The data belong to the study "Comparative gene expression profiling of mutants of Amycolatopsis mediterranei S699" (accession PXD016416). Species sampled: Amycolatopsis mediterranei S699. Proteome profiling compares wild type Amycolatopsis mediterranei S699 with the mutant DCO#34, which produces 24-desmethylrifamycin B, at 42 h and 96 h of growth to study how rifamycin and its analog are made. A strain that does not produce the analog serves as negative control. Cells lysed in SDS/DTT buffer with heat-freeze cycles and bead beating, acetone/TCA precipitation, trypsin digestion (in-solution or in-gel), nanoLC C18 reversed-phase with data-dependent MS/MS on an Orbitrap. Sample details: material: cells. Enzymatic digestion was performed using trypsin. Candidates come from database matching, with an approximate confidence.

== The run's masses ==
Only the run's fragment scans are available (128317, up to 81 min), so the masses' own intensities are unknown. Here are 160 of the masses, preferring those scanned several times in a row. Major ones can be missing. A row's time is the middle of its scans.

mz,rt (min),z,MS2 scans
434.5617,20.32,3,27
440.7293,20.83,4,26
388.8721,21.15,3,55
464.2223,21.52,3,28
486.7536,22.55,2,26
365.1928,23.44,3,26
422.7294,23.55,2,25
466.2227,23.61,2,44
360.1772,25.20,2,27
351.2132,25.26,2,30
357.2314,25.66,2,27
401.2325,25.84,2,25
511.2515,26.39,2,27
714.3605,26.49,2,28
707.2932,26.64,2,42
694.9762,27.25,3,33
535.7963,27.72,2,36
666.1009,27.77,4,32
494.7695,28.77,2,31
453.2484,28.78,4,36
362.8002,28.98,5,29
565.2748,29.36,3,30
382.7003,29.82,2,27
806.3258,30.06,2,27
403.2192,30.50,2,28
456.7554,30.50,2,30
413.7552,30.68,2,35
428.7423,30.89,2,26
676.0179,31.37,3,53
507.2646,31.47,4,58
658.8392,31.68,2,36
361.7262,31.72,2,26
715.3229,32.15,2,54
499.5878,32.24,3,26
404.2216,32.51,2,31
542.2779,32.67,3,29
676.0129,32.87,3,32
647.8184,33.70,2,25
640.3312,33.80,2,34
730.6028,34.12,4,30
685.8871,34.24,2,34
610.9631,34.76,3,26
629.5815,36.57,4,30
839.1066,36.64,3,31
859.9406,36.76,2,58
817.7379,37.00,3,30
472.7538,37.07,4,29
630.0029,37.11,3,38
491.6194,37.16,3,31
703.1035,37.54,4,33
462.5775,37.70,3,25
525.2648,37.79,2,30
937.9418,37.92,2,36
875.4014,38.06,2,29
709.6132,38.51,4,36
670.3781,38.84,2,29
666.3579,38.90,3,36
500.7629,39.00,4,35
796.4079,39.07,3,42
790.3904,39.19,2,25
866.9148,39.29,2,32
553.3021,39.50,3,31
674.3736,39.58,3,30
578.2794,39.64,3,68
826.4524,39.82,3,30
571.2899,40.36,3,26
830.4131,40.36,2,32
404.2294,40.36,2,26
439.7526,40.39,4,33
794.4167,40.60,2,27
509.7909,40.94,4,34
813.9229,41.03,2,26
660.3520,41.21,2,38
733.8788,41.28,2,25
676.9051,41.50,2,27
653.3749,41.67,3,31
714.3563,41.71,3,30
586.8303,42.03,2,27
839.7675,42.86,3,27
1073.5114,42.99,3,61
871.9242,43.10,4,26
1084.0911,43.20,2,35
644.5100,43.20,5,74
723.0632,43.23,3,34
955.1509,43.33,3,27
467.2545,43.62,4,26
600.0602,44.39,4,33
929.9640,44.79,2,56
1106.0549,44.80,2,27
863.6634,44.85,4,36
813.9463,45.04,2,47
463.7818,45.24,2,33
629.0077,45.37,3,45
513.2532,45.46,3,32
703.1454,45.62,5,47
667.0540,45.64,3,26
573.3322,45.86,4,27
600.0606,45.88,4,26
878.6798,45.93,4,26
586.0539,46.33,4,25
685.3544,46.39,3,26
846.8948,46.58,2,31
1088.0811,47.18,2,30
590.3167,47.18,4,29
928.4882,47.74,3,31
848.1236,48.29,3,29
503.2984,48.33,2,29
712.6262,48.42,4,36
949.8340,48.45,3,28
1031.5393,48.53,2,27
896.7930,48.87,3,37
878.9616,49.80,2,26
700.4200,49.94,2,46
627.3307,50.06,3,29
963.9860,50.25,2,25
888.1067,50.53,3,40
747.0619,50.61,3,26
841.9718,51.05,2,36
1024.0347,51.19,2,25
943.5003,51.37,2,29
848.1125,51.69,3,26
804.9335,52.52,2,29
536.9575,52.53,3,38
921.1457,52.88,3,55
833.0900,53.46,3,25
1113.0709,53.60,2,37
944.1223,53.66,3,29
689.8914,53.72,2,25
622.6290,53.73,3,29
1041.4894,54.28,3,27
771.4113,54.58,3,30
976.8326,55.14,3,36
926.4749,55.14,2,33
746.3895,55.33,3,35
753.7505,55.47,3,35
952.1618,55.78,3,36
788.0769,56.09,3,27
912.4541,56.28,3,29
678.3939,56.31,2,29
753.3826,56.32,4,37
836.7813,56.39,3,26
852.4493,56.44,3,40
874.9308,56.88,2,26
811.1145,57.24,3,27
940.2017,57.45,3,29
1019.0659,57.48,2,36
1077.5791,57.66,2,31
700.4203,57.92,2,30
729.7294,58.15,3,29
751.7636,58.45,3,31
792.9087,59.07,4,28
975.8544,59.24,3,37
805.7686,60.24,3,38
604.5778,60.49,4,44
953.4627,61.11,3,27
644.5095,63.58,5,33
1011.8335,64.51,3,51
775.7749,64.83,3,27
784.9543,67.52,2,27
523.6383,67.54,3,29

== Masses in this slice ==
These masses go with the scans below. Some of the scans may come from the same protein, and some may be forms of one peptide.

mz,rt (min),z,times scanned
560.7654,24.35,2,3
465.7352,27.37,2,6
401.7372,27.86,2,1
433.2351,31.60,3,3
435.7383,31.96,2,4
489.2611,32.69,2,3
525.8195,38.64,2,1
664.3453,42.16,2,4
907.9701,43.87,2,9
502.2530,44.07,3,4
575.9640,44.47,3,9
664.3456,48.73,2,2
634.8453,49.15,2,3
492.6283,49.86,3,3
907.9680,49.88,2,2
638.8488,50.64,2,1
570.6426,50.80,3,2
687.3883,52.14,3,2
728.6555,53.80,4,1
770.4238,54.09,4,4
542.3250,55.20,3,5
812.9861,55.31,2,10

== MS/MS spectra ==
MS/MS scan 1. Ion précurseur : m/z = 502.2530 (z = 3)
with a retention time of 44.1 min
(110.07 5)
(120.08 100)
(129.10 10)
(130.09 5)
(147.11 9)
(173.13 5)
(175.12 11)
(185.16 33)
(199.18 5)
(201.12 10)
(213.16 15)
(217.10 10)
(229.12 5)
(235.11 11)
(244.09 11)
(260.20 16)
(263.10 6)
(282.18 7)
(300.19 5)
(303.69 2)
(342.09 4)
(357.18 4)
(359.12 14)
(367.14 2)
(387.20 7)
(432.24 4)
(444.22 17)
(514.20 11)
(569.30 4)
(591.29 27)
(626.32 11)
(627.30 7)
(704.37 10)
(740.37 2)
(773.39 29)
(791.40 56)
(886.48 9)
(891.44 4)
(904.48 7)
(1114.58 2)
Putative peptide: FDQDLIFGHGDLK [0.99]
Source protein: Xylose isomerase (xylA, A0A9R0P394)
Interpreted peaks: immonium H 110.07; immonium F 120.08; y1-18 129.10; y1-17 130.09; y1 147.11; int(DL-28) 201.12; int(DL) 229.12; a2 235.11; int(DQ) 244.09; y2 260.20; b2 263.10; int(QDL) 357.18; int(DQD) 359.12; int(GHGD) 367.14; y7^2+ 387.20; y4 432.24; y5 569.30; y6 626.32; y7 773.39; y8 886.48; y10 1114.58

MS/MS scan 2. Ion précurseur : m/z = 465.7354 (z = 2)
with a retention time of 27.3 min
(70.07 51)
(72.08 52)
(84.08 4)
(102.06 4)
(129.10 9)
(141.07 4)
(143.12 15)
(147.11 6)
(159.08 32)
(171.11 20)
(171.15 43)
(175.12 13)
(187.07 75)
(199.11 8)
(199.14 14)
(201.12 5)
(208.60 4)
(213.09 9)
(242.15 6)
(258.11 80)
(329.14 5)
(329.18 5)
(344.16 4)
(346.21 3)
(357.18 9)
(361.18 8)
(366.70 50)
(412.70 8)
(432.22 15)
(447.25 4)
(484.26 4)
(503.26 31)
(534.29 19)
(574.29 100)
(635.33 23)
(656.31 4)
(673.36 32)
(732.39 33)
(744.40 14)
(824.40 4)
Putative peptide: DAAVAAAGER [0.99]
Source protein: Phenylalanine--tRNA ligase beta subunit (pheT, A0A9R0UB49)
Interpreted peaks: immonium V 72.08; immonium E 102.06; int(AV-28) 143.12; a2 159.08; int(AV) 171.11; y1 175.12; b2 187.07; int(AAV) 242.15; b3 258.11; int(AAGE) 329.14; a4 329.18; y3-17 344.16; b4 357.18; y3 361.18; y4 432.22; y5 503.26; y6 574.29; y7 673.36; y8 744.40

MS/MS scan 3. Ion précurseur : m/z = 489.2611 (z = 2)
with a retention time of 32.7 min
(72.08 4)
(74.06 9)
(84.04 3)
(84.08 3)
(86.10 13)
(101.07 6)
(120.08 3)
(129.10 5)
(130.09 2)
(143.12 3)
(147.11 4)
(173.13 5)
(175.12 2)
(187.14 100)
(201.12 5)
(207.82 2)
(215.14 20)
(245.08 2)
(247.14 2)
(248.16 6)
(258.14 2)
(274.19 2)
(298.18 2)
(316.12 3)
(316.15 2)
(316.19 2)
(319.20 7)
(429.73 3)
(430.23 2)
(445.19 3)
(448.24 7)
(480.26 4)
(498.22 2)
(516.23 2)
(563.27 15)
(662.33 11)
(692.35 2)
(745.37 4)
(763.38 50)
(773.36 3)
Putative peptide: TLTVDEATK [0.99]
Source protein: Phenylalanine--tRNA ligase beta subunit (pheT, A0A9R0UB49)
Interpreted peaks: immonium V 72.08; a1 74.06; immonium E-18 84.04; immonium K-17 84.08; immonium L/I 86.10; y1-18 129.10; y1-17 130.09; y1 147.11; int(TV-28) 173.13; a2 187.14; int(TV) 201.12; b2 215.14; int(DE) 245.08; y2 248.16; b3-18 298.18; int(DEA) 316.12; int(TVD) 316.15; b3 316.19; y3 319.20; y8-18^2+ 429.73; y4-18 430.23; int(TVDE) 445.19; y4 448.24; precursor-18^2+ 480.26; y5 563.27; y6 662.33; y7-18 745.37; y7 763.38

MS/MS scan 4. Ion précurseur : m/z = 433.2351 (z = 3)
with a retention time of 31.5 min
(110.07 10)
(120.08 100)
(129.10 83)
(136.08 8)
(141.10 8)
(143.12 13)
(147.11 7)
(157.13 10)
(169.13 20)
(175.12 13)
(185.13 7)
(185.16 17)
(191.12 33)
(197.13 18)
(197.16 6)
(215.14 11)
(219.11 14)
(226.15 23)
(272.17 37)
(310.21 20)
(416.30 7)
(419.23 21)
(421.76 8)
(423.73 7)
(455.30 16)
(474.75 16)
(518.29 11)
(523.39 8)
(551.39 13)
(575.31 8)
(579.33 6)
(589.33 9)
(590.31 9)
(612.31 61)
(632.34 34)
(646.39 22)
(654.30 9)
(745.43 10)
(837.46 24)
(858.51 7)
Putative peptide: FALEPKPNEPR [0.99]
Source protein: Xylose isomerase (xylA, A0A9R0P394)
Interpreted peaks: immonium F 120.08; int(AL-28) 157.13; y1 175.12; int(AL) 185.13; a2 191.12; b2 219.11; int(PK) 226.15; y2 272.17; y7^2+ 419.23; y8-18^2+ 474.75; y5 612.31; y7 837.46
Probably mixed in: KIPVLIGGGGEKK (3+, m/z 432.61): y1 147.11; y5 518.29; b5 551.39; y7 632.34; y9 858.51

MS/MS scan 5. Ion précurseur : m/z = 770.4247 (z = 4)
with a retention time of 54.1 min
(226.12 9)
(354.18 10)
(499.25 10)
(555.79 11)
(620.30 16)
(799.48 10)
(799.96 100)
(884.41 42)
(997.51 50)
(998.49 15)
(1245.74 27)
Putative peptide: RPSDEDLALLEAAVPQQPLHVAVVLAGNR [0.90]
Source protein: Phenylalanine--tRNA ligase beta subunit (pheT, A0A9R0UB49)
Interpreted peaks: int(PQ) 226.12; int(PQQ) 354.18; b9^2+ 499.25; b10^2+ 555.79; b11^2+ 620.30; y8 799.48; y15^2+ 799.96; b8 884.41; b9 997.51; y12 1245.74

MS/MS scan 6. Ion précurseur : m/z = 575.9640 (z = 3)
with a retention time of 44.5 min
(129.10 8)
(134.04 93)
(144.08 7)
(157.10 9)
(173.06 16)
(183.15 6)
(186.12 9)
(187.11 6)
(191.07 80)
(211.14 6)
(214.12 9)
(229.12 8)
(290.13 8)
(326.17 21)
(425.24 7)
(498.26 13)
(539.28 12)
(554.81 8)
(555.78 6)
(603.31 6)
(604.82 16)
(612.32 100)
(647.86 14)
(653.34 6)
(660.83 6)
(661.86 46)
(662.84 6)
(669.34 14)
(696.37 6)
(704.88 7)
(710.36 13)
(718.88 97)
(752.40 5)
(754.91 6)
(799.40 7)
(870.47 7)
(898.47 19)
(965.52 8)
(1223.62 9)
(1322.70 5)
Putative peptide: no reliable match

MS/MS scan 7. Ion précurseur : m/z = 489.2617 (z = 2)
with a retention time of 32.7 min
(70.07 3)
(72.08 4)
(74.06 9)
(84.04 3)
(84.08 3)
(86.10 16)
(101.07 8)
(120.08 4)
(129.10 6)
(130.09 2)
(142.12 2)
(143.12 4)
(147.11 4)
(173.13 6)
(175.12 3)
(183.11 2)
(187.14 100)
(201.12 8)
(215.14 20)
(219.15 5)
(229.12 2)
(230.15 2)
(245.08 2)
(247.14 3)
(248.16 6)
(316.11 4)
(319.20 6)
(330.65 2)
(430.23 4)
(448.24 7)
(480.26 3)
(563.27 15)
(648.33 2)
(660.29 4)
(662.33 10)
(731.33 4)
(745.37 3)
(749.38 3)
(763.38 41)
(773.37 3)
The same precursor as scan 3 and at about the same time. Shared peaks include that scan's b2, y1, y2, y3, y4, y5, y6 and y7.
Putative peptide: TLTVDEATK [0.99]
Source protein: Phenylalanine--tRNA ligase beta subunit (pheT, A0A9R0UB49)
Interpreted peaks: immonium V 72.08; a1 74.06; immonium E-18 84.04; immonium K-17 84.08; immonium L/I 86.10; y1-18 129.10; y1-17 130.09; y1 147.11; int(TV-28) 173.13; int(TV-18) 183.11; a2 187.14; int(TV) 201.12; b2 215.14; y2-18 230.15; int(DE) 245.08; y2 248.16; int(DEA) 316.11; y3 319.20; y4-18 430.23; y4 448.24; precursor-18^2+ 480.26; y5 563.27; y6 662.33; y7-18 745.37; y7 763.38

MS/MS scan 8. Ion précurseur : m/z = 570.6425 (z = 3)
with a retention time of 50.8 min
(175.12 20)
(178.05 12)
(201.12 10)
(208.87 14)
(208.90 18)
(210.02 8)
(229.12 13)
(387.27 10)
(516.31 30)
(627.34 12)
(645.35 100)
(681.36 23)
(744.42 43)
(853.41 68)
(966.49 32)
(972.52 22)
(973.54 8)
Putative peptide: GDLRQPADLVEEVLR [0.99]
Source protein: Phenylalanine--tRNA ligase beta subunit (pheT, A0A9R0UB49)
Interpreted peaks: y1 175.12; int(DL-28) 201.12; int(DL) 229.12; y3 387.27; y4 516.31; y5-18 627.34; y5 645.35; y6 744.42; b8 853.41; b9 966.49; y8 972.52

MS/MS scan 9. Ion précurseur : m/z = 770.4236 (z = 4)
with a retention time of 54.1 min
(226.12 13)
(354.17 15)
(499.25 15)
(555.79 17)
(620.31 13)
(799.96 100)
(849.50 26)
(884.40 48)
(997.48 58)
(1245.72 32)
The same precursor as scan 5 and at about the same time. The peaks in common include scan 5's b8, b9^2+, b10^2+, b11^2+, y12 and y15^2+.
Putative peptide: RPSDEDLALLEAAVPQQPLHVAVVLAGNR [0.90]
Source protein: Phenylalanine--tRNA ligase beta subunit (pheT, A0A9R0UB49)
Interpreted peaks: int(PQ) 226.12; int(PQQ) 354.17; b9^2+ 499.25; b10^2+ 555.79; b11^2+ 620.31; y15^2+ 799.96; y16^2+ 849.50; b8 884.40; b9 997.48; y12 1245.72

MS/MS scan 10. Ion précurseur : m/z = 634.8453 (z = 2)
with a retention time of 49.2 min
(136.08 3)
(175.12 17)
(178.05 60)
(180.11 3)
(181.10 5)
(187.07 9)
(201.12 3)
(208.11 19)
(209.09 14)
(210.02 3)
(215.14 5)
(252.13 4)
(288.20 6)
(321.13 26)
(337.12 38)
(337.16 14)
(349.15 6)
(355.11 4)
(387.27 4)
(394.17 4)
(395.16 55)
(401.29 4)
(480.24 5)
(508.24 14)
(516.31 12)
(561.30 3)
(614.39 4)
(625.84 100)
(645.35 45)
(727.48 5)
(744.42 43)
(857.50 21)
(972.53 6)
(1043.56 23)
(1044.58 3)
Against scan 8, the neutral mass is about 441.23 Da lighter. Shared peaks include that scan's y1, y3, y4, y5, y6 and y8.
Putative peptide: QPADLVEEVLR [0.99]
Source protein: Phenylalanine--tRNA ligase beta subunit (pheT, A0A9R0UB49)
Interpreted peaks: y1 175.12; int(AD) 187.07; b2-18 208.11; b2-17 209.09; y2 288.20; y3 387.27; b4-18 394.17; b4-17 395.16; b5-17 508.24; y4 516.31; precursor-18^2+ 625.84; y5 645.35; y6 744.42; y7 857.50; y8 972.53; y9 1043.56

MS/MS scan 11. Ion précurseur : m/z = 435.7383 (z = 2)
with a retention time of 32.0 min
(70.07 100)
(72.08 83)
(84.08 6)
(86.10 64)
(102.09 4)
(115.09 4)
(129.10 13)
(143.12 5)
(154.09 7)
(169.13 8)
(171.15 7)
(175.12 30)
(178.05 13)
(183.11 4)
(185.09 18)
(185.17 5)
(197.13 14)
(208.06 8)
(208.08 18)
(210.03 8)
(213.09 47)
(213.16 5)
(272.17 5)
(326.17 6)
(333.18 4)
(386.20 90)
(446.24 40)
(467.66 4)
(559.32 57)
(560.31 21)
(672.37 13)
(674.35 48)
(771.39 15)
Putative peptide: VPDLGVDR [0.99]
Source protein: Phenylalanine--tRNA ligase beta subunit (pheT, A0A9R0UB49)
Interpreted peaks: immonium P 70.07; immonium V 72.08; immonium L/I 86.10; a2 169.13; y1 175.12; int(PD-28) 185.09; b2 197.13; int(PD) 213.09; int(PDL) 326.17; y7^2+ 386.20; y4 446.24; y5 559.32; y6 674.35; y7 771.39

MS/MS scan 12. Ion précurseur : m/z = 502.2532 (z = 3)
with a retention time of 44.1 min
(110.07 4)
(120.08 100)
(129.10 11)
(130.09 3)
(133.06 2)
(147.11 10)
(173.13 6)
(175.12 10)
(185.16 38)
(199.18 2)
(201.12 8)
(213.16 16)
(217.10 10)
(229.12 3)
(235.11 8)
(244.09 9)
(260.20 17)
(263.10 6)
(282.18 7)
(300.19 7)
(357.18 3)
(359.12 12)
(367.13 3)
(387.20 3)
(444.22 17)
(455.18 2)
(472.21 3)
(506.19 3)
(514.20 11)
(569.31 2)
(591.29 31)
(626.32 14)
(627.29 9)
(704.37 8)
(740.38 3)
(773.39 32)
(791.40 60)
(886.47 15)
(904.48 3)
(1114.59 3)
Same precursor as scan 1 and at about the same time. The peaks in common include that scan's y1, y2, y5, y6, y7, y7^2+, y8 and y10.
Putative peptide: FDQDLIFGHGDLK [0.99]
Source protein: Xylose isomerase (xylA, A0A9R0P394)
Interpreted peaks: immonium H 110.07; immonium F 120.08; y1-18 129.10; y1-17 130.09; y1 147.11; int(DL-28) 201.12; int(DL) 229.12; a2 235.11; int(DQ) 244.09; y2 260.20; b2 263.10; int(QDL) 357.18; int(DQD) 359.12; int(GHGD) 367.13; y7^2+ 387.20; int(DQDL) 472.21; b4 506.19; y5 569.31; y6 626.32; y7 773.39; y8 886.47; y10 1114.59

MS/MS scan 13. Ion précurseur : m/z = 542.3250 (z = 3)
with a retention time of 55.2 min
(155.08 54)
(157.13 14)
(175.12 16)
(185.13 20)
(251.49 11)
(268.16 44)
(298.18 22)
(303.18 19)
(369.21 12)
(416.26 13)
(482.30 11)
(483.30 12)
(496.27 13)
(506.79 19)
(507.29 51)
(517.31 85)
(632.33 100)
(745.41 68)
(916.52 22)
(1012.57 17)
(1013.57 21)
Putative peptide: LATTLLPGLLDTLQR [0.99]
Source protein: Phenylalanine--tRNA ligase beta subunit (pheT, A0A9R0UB49)
Interpreted peaks: int(PG) 155.08; a2 157.13; y1 175.12; b2 185.13; b3-18 268.16; y2 303.18; b4-18 369.21; y3 416.26; b5-18 482.30; y9^2+ 506.79; y4 517.31; y5 632.33; y6 745.41; y9 1012.57

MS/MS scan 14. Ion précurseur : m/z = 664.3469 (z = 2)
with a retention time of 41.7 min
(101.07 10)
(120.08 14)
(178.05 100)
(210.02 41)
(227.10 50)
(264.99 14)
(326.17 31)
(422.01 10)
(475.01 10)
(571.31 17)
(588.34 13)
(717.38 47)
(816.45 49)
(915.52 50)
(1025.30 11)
Putative peptide: ADPEVVEALAASR [0.90]
Source protein: Xylose isomerase (xylA, A0A9R0P394)
Interpreted peaks: int(PEV) 326.17; y11^2+ 571.31; y6 588.34; y7 717.38; y8 816.45; y9 915.52

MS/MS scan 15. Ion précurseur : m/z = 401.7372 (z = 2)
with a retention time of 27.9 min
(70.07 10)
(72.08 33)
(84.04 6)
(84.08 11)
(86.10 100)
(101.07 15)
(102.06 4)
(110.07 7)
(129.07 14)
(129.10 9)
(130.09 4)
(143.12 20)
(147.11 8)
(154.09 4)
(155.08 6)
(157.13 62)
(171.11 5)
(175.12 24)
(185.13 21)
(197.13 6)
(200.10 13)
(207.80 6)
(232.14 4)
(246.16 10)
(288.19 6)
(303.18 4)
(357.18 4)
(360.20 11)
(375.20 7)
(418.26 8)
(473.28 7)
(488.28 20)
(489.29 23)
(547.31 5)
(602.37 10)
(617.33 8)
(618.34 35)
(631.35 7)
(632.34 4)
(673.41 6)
Putative peptide: ALAETGLK [0.99]
Source protein: Xylose isomerase (xylA, A0A9R0P394)
Interpreted peaks: immonium E-18 84.04; immonium K-17 84.08; immonium L/I 86.10; immonium E 102.06; y1-18 129.10; y1-17 130.09; int(GL-28) 143.12; y1 147.11; a2 157.13; int(GL) 171.11; b2 185.13; y4 418.26; y5 547.31; y6 618.34

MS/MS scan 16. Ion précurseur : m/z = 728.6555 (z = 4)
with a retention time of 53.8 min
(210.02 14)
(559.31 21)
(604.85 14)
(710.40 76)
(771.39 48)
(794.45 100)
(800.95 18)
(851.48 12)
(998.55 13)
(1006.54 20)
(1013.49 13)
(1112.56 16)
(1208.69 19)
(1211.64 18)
Putative peptide: DVSLYHIGQVVLPAPNPLKVPDLGVDR [0.90]
Source protein: Phenylalanine--tRNA ligase beta subunit (pheT, A0A9R0UB49)
Interpreted peaks: y5 559.31; y11^2+ 604.85; y13^2+ 710.40; y7 771.39; y15^2+ 794.45; y9 998.55; b9 1013.49; b10 1112.56; y11 1208.69; b11 1211.64

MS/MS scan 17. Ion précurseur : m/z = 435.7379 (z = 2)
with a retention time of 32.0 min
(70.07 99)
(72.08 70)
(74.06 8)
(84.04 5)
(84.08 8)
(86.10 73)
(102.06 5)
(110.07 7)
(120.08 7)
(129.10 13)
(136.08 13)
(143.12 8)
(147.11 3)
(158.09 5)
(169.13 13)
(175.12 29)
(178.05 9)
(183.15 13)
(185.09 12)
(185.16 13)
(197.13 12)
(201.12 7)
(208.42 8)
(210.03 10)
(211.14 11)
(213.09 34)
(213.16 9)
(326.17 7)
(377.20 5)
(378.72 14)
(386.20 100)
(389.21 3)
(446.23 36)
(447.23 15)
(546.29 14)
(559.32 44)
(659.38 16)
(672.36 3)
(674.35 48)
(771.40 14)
The same precursor as scan 11 and at about the same time. The peaks in common include scan 11's b2, y1, y4, y5, y6, y7 and y7^2+.
Putative peptide: VPDLGVDR [0.99]
Source protein: Phenylalanine--tRNA ligase beta subunit (pheT, A0A9R0UB49)
Interpreted peaks: immonium P 70.07; immonium V 72.08; immonium L/I 86.10; y1-17 158.09; a2 169.13; y1 175.12; int(PD-28) 185.09; b2 197.13; int(PD) 213.09; int(PDL) 326.17; y7-18^2+ 377.20; y7^2+ 386.20; y3 389.21; y4 446.23; y5 559.32; y6 674.35; y7 771.40

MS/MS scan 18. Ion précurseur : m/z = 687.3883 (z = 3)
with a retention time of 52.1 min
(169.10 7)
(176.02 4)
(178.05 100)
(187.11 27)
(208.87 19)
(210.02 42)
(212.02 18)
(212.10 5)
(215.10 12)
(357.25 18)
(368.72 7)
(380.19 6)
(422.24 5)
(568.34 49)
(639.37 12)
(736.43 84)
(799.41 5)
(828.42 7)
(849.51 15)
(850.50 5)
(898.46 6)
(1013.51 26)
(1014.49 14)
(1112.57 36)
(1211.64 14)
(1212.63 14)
Relative to scan 16, the neutral mass is about 851.45 Da lighter. Recurring here: that scan's b9, b10 and b11. Shifted by that mass, divided by the ion's charge: that scan's y11 to 357.25 (y3 here), y15^2+ to 368.72 (y7^2+ here).
Putative peptide: DVSLYHIGQVVLPAPNPLK [0.99]
Source protein: Phenylalanine--tRNA ligase beta subunit (pheT, A0A9R0UB49)
Interpreted peaks: int(PA) 169.10; a2 187.11; int(PN) 212.10; b2 215.10; y3 357.25; y7^2+ 368.72; int(PAPN) 380.19; y5 568.34; y6 639.37; y7 736.43; b7 828.42; y8 849.51; b9 1013.51; b10 1112.57; b11 1211.64; b11 isotope 1212.63

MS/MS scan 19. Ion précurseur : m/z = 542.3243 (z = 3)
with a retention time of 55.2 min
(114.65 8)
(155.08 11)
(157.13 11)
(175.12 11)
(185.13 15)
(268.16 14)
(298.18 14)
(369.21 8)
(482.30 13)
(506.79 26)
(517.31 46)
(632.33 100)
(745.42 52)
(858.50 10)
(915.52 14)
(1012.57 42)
Same precursor as scan 13 and at about the same time. Recurring here: scan 13's b2, y1, y4, y5, y6, y9 and y9^2+.
Putative peptide: LATTLLPGLLDTLQR [0.99]
Source protein: Phenylalanine--tRNA ligase beta subunit (pheT, A0A9R0UB49)
Interpreted peaks: int(PG) 155.08; a2 157.13; y1 175.12; b2 185.13; b3-18 268.16; b4-18 369.21; b5-18 482.30; y9^2+ 506.79; y4 517.31; y5 632.33; y6 745.42; y7 858.50; y8 915.52; y9 1012.57

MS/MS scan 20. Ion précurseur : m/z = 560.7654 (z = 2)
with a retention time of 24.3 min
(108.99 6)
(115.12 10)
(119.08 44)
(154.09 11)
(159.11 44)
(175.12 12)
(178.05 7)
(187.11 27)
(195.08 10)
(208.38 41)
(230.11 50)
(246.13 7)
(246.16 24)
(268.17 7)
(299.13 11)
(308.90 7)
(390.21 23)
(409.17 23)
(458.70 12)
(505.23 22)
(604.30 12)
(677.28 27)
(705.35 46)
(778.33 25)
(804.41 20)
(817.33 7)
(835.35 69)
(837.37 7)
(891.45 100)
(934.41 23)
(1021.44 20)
Putative peptide: VSVGTGDDGTGR [0.99]
Source protein: Phenylalanine--tRNA ligase beta subunit (pheT, A0A9R0UB49)
Interpreted peaks: a2 159.11; y1 175.12; b2 187.11; b3-18 268.17; y4 390.21; y9-18^2+ 409.17; y10-18^2+ 458.70; y5 505.23; y7 677.28; y8 778.33; y9-18 817.33; y9 835.35; y10 934.41; y11 1021.44

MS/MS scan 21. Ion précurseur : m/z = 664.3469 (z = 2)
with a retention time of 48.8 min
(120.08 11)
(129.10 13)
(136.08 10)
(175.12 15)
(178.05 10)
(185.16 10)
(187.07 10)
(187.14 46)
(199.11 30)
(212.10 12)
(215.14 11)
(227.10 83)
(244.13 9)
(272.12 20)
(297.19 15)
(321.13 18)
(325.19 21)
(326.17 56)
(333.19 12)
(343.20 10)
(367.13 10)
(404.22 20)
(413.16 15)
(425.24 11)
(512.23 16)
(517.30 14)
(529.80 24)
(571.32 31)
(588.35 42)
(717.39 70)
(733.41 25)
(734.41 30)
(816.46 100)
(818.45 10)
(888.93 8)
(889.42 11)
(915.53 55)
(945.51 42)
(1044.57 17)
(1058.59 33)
The same precursor as scan 14, but 7 min later. Shared peaks include scan 14's y6, y7, y8, y9 and y11^2+.
Putative peptide: ADPEVVEALAASR [0.99]
Source protein: Xylose isomerase (xylA, A0A9R0P394)
Interpreted peaks: y1 175.12; b2 187.07; int(PE-28) 199.11; int(PE) 227.10; int(PEV) 326.17; y3 333.19; y4 404.22; b4 413.16; int(PEVV) 425.24; b5 512.23; y5 517.30; y11^2+ 571.32; y6 588.35; y7 717.39; y8 816.46; y9 915.53; y10 1044.57

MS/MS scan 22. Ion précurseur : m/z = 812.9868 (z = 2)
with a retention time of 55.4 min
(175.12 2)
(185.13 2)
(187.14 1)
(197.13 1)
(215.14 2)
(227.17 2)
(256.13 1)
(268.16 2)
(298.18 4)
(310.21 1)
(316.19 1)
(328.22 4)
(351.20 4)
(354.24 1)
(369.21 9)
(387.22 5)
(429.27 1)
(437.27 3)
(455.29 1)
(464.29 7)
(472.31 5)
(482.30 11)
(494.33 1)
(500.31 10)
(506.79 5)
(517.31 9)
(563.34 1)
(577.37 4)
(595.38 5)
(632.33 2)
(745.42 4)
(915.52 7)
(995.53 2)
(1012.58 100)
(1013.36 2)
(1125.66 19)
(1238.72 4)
Same neutral mass as scan 13, in a different charge state and at about the same time. The peaks in common include that scan's b2, y1, y4, y5, y6, y9 and y9^2+.
Putative peptide: LATTLLPGLLDTLQR [0.99]
Source protein: Phenylalanine--tRNA ligase beta subunit (pheT, A0A9R0UB49)
Interpreted peaks: y1 175.12; b2 185.13; int(TL-28) 187.14; int(TL-18) 197.13; int(TL) 215.14; int(LL) 227.17; b3-18 268.16; int(TTL-18) 298.18; int(TLL-18) 310.21; int(TTL) 316.19; int(TLL) 328.22; b4-18 369.21; b4 387.22; int(TTLL) 429.27; a5 472.31; b5-18 482.30; b5 500.31; y9^2+ 506.79; y4 517.31; y10^2+ 563.34; b6-18 595.38; y5 632.33; y6 745.42; y8 915.52; y9 1012.58; y10 1125.66

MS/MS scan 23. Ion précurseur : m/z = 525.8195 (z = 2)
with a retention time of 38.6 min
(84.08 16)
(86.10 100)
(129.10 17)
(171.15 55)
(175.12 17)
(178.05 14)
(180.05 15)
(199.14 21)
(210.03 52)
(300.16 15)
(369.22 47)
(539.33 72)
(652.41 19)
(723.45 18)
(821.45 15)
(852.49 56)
Putative peptide: VVEALGLPPR [0.99]
Source protein: Phenylalanine--tRNA ligase beta subunit (pheT, A0A9R0UB49)
Interpreted peaks: immonium L/I 86.10; a2 171.15; y1 175.12; b2 199.14; int(VEA) 300.16; y3 369.22; y5 539.33; y6 652.41; y7 723.45; y8 852.49

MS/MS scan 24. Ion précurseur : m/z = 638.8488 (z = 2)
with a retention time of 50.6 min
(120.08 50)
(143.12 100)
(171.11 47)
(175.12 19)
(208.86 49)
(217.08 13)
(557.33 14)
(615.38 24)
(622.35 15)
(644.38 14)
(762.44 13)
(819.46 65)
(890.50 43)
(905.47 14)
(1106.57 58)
Putative peptide: AVTDAGFLDLVR [0.99]
Source protein: Glucan 1,4-alpha-glucosidase (RAM_43985, A0A9R0UDS5)
Interpreted peaks: immonium F 120.08; a2 143.12; b2 171.11; y1 175.12; int(TD) 217.08; y5 615.38; y6 762.44; y7 819.46; y8 890.50; y10 1106.57

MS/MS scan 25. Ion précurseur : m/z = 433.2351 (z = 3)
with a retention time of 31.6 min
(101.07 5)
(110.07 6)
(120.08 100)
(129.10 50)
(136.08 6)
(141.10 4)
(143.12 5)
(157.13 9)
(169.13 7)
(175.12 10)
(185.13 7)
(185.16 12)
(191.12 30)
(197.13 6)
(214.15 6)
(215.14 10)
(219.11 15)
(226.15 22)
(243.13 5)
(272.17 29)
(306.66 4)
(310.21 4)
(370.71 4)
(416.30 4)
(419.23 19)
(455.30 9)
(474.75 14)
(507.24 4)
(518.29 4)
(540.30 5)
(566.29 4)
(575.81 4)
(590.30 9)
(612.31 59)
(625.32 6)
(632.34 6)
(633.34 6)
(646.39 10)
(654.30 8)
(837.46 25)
The same precursor as scan 4 and at about the same time. Shared peaks include scan 4's b2, y1, y2, y5, y7 and y7^2+.
Putative peptide: FALEPKPNEPR [0.99]
Source protein: Xylose isomerase (xylA, A0A9R0P394)
Interpreted peaks: immonium F 120.08; int(AL-28) 157.13; y1 175.12; int(AL) 185.13; a2 191.12; int(LE-28) 215.14; b2 219.11; int(PK) 226.15; int(LE) 243.13; y2 272.17; y5^2+ 306.66; y6^2+ 370.71; y7^2+ 419.23; y8-18^2+ 474.75; y9^2+ 540.30; int(PKPNE) 566.29; y10^2+ 575.81; y5 612.31; y7 837.46

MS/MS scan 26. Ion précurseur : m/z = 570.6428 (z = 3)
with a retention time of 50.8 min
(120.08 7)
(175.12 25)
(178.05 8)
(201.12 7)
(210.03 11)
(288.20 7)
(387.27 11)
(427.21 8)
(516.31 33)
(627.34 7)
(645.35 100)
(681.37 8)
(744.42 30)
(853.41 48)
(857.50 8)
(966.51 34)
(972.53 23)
The same precursor as scan 8 and at about the same time. Shared peaks include that scan's b8, b9, y1, y3, y4, y5, y6 and y8.
Putative peptide: GDLRQPADLVEEVLR [0.99]
Source protein: Phenylalanine--tRNA ligase beta subunit (pheT, A0A9R0UB49)
Interpreted peaks: y1 175.12; y2 288.20; y3 387.27; b8^2+ 427.21; y4 516.31; y5-18 627.34; y5 645.35; y6 744.42; b8 853.41; y7 857.50; b9 966.51; y8 972.53

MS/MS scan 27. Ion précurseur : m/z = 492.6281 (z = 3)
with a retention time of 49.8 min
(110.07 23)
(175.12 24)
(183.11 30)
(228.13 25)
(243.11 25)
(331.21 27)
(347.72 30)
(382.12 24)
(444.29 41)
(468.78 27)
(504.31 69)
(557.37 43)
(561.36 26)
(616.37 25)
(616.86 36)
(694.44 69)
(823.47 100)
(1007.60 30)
Putative peptide: LNQLALEHLLGVR [0.99]
Source protein: Xylose isomerase (xylA, A0A9R0P394)
Interpreted peaks: immonium H 110.07; y1 175.12; b2 228.13; int(NQ) 243.11; y3 331.21; y6^2+ 347.72; y4 444.29; y8^2+ 468.78; y9^2+ 504.31; y5 557.37; y11-17^2+ 616.37; y6 694.44; y7 823.47; y9 1007.60

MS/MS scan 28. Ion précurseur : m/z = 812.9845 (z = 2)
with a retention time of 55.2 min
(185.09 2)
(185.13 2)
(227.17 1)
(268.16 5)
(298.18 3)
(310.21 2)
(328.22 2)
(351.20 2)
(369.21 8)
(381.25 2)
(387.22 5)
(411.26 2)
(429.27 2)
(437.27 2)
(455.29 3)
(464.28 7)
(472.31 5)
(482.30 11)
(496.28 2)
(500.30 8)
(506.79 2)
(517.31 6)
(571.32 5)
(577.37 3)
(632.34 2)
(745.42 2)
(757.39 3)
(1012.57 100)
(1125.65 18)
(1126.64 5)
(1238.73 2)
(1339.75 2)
Same neutral mass as scan 13, at another charge and at about the same time. Recurring here: scan 13's b2, y4, y5, y6, y9 and y9^2+.
Putative peptide: LATTLLPGLLDTLQR [0.99]
Source protein: Phenylalanine--tRNA ligase beta subunit (pheT, A0A9R0UB49)
Interpreted peaks: b2 185.13; int(LL) 227.17; b3-18 268.16; int(TLL-18) 310.21; int(TLL) 328.22; b4-18 369.21; int(LLPG) 381.25; b4 387.22; int(TTLL) 429.27; a5 472.31; b5-18 482.30; int(PGLLD) 496.28; b5 500.30; y9^2+ 506.79; y4 517.31; y5 632.34; y6 745.42; y9 1012.57; y10 1125.65; y11 1238.73

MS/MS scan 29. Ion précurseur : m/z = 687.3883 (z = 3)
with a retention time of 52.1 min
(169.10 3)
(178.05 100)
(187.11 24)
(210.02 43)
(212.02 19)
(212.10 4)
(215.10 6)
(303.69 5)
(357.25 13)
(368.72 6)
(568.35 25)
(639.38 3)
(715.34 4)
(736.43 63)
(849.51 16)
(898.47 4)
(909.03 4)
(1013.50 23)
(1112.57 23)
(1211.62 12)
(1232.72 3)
Same precursor as scan 18 and at about the same time. Shared peaks include scan 18's b9, b10, y3, y5, y6, y7, y7^2+ and y8.
Putative peptide: DVSLYHIGQVVLPAPNPLK [0.99]
Source protein: Phenylalanine--tRNA ligase beta subunit (pheT, A0A9R0UB49)
Interpreted peaks: int(PA) 169.10; a2 187.11; int(PN) 212.10; b2 215.10; y3 357.25; y7^2+ 368.72; y5 568.35; y6 639.38; b6 715.34; y7 736.43; y8 849.51; b9 1013.50; b10 1112.57; y12 1232.72

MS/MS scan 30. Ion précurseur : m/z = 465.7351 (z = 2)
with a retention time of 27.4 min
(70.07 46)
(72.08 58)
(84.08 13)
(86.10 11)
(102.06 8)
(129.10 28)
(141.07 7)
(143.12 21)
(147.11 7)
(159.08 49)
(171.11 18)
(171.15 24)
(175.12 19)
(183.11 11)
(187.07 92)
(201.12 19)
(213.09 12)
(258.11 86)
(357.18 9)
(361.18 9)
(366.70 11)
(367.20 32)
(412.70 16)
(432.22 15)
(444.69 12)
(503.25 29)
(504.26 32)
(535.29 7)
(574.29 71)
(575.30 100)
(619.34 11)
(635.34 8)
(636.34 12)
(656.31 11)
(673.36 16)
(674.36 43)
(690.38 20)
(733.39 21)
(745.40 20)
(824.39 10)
Same precursor as scan 2 and at about the same time. The peaks in common include that scan's b3, b4, y1, y3, y4, y5, y6 and y7.
Putative peptide: DAAVAAAGER [0.99]
Source protein: Phenylalanine--tRNA ligase beta subunit (pheT, A0A9R0UB49)
Interpreted peaks: immonium V 72.08; immonium E 102.06; int(AV-28) 143.12; a2 159.08; int(AV) 171.11; y1 175.12; b2 187.07; b3 258.11; b4 357.18; y3 361.18; y4 432.22; y5 503.25; y6 574.29; y7 673.36

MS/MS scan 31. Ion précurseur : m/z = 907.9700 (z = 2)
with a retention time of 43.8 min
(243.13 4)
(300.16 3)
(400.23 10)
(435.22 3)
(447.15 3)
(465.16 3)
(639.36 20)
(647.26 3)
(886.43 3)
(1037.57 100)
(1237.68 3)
Putative peptide: LEGYDSIPSTLPAAPAGR [0.90]
Source protein: Phenylalanine--tRNA ligase beta subunit (pheT, A0A9R0UB49)
Interpreted peaks: b2 243.13; b3 300.16; y4 400.23; int(EGYD) 465.16; y7 639.36; y11 1037.57

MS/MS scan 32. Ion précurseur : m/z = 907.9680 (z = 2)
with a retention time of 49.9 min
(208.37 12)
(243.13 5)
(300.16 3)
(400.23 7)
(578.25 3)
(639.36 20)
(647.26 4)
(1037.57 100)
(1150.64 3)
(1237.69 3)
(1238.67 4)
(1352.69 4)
The same precursor as scan 31, but 6 min later. Recurring here: scan 31's b2, b3, y4, y7 and y11.
Putative peptide: LEGYDSIPSTLPAAPAGR [0.90]
Source protein: Phenylalanine--tRNA ligase beta subunit (pheT, A0A9R0UB49)
Interpreted peaks: b2 243.13; b3 300.16; y4 400.23; b5 578.25; y7 639.36; b6-18 647.26; y11 1037.57; y12 1150.64; y13 1237.69

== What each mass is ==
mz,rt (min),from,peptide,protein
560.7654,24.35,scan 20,VSVGTGDDGTGR,pheT
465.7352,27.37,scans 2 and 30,DAAVAAAGER,pheT
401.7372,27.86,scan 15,ALAETGLK,xylA
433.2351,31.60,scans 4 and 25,FALEPKPNEPR,xylA
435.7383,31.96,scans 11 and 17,VPDLGVDR,pheT
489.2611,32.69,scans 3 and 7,TLTVDEATK,pheT
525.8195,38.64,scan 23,VVEALGLPPR,pheT
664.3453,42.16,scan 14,ADPEVVEALAASR,xylA
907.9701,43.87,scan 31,LEGYDSIPSTLPAAPAGR,pheT
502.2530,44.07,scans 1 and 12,FDQDLIFGHGDLK,xylA
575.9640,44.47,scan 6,unassigned,-
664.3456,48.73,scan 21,ADPEVVEALAASR,xylA
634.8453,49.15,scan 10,QPADLVEEVLR,pheT
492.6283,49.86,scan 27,LNQLALEHLLGVR,xylA
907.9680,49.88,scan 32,LEGYDSIPSTLPAAPAGR,pheT
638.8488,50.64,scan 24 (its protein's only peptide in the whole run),AVTDAGFLDLVR,"Glucan 1,4-alpha-glucosidase (A0A9R0UDS5) (rests on one peptide)"
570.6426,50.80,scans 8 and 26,GDLRQPADLVEEVLR,pheT
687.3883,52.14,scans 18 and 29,DVSLYHIGQVVLPAPNPLK,pheT
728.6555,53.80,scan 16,DVSLYHIGQVVLPAPNPLKVPDLGVDR,pheT
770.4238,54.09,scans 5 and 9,RPSDEDLALLEAAVPQQPLHVAVVLAGNR,pheT
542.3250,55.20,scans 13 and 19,LATTLLPGLLDTLQR,pheT
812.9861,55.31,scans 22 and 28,LATTLLPGLLDTLQR,pheT

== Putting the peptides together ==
- Scans 1, 4, 12, 14, 15, 21, 25 and 27: 5 peptides of Xylose isomerase (xylA, A0A9R0P394). These scans cover residues 76-83, 176-186, 252-264, 320-332 and 370-382 of its 382 residues.
- Scans 2, 3, 5, 7, 8, 9, 10, 11, 13, 16, 17, 18, 19, 20, 22, 23, 26, 28, 29, 30, 31 and 32: 12 peptides of Phenylalanine--tRNA ligase beta subunit (pheT, A0A9R0UB49). These scans cover residues 469-480, 490-522, 585-599, 607-662, 729-738, 828-836 and 839-848 of its 855 residues.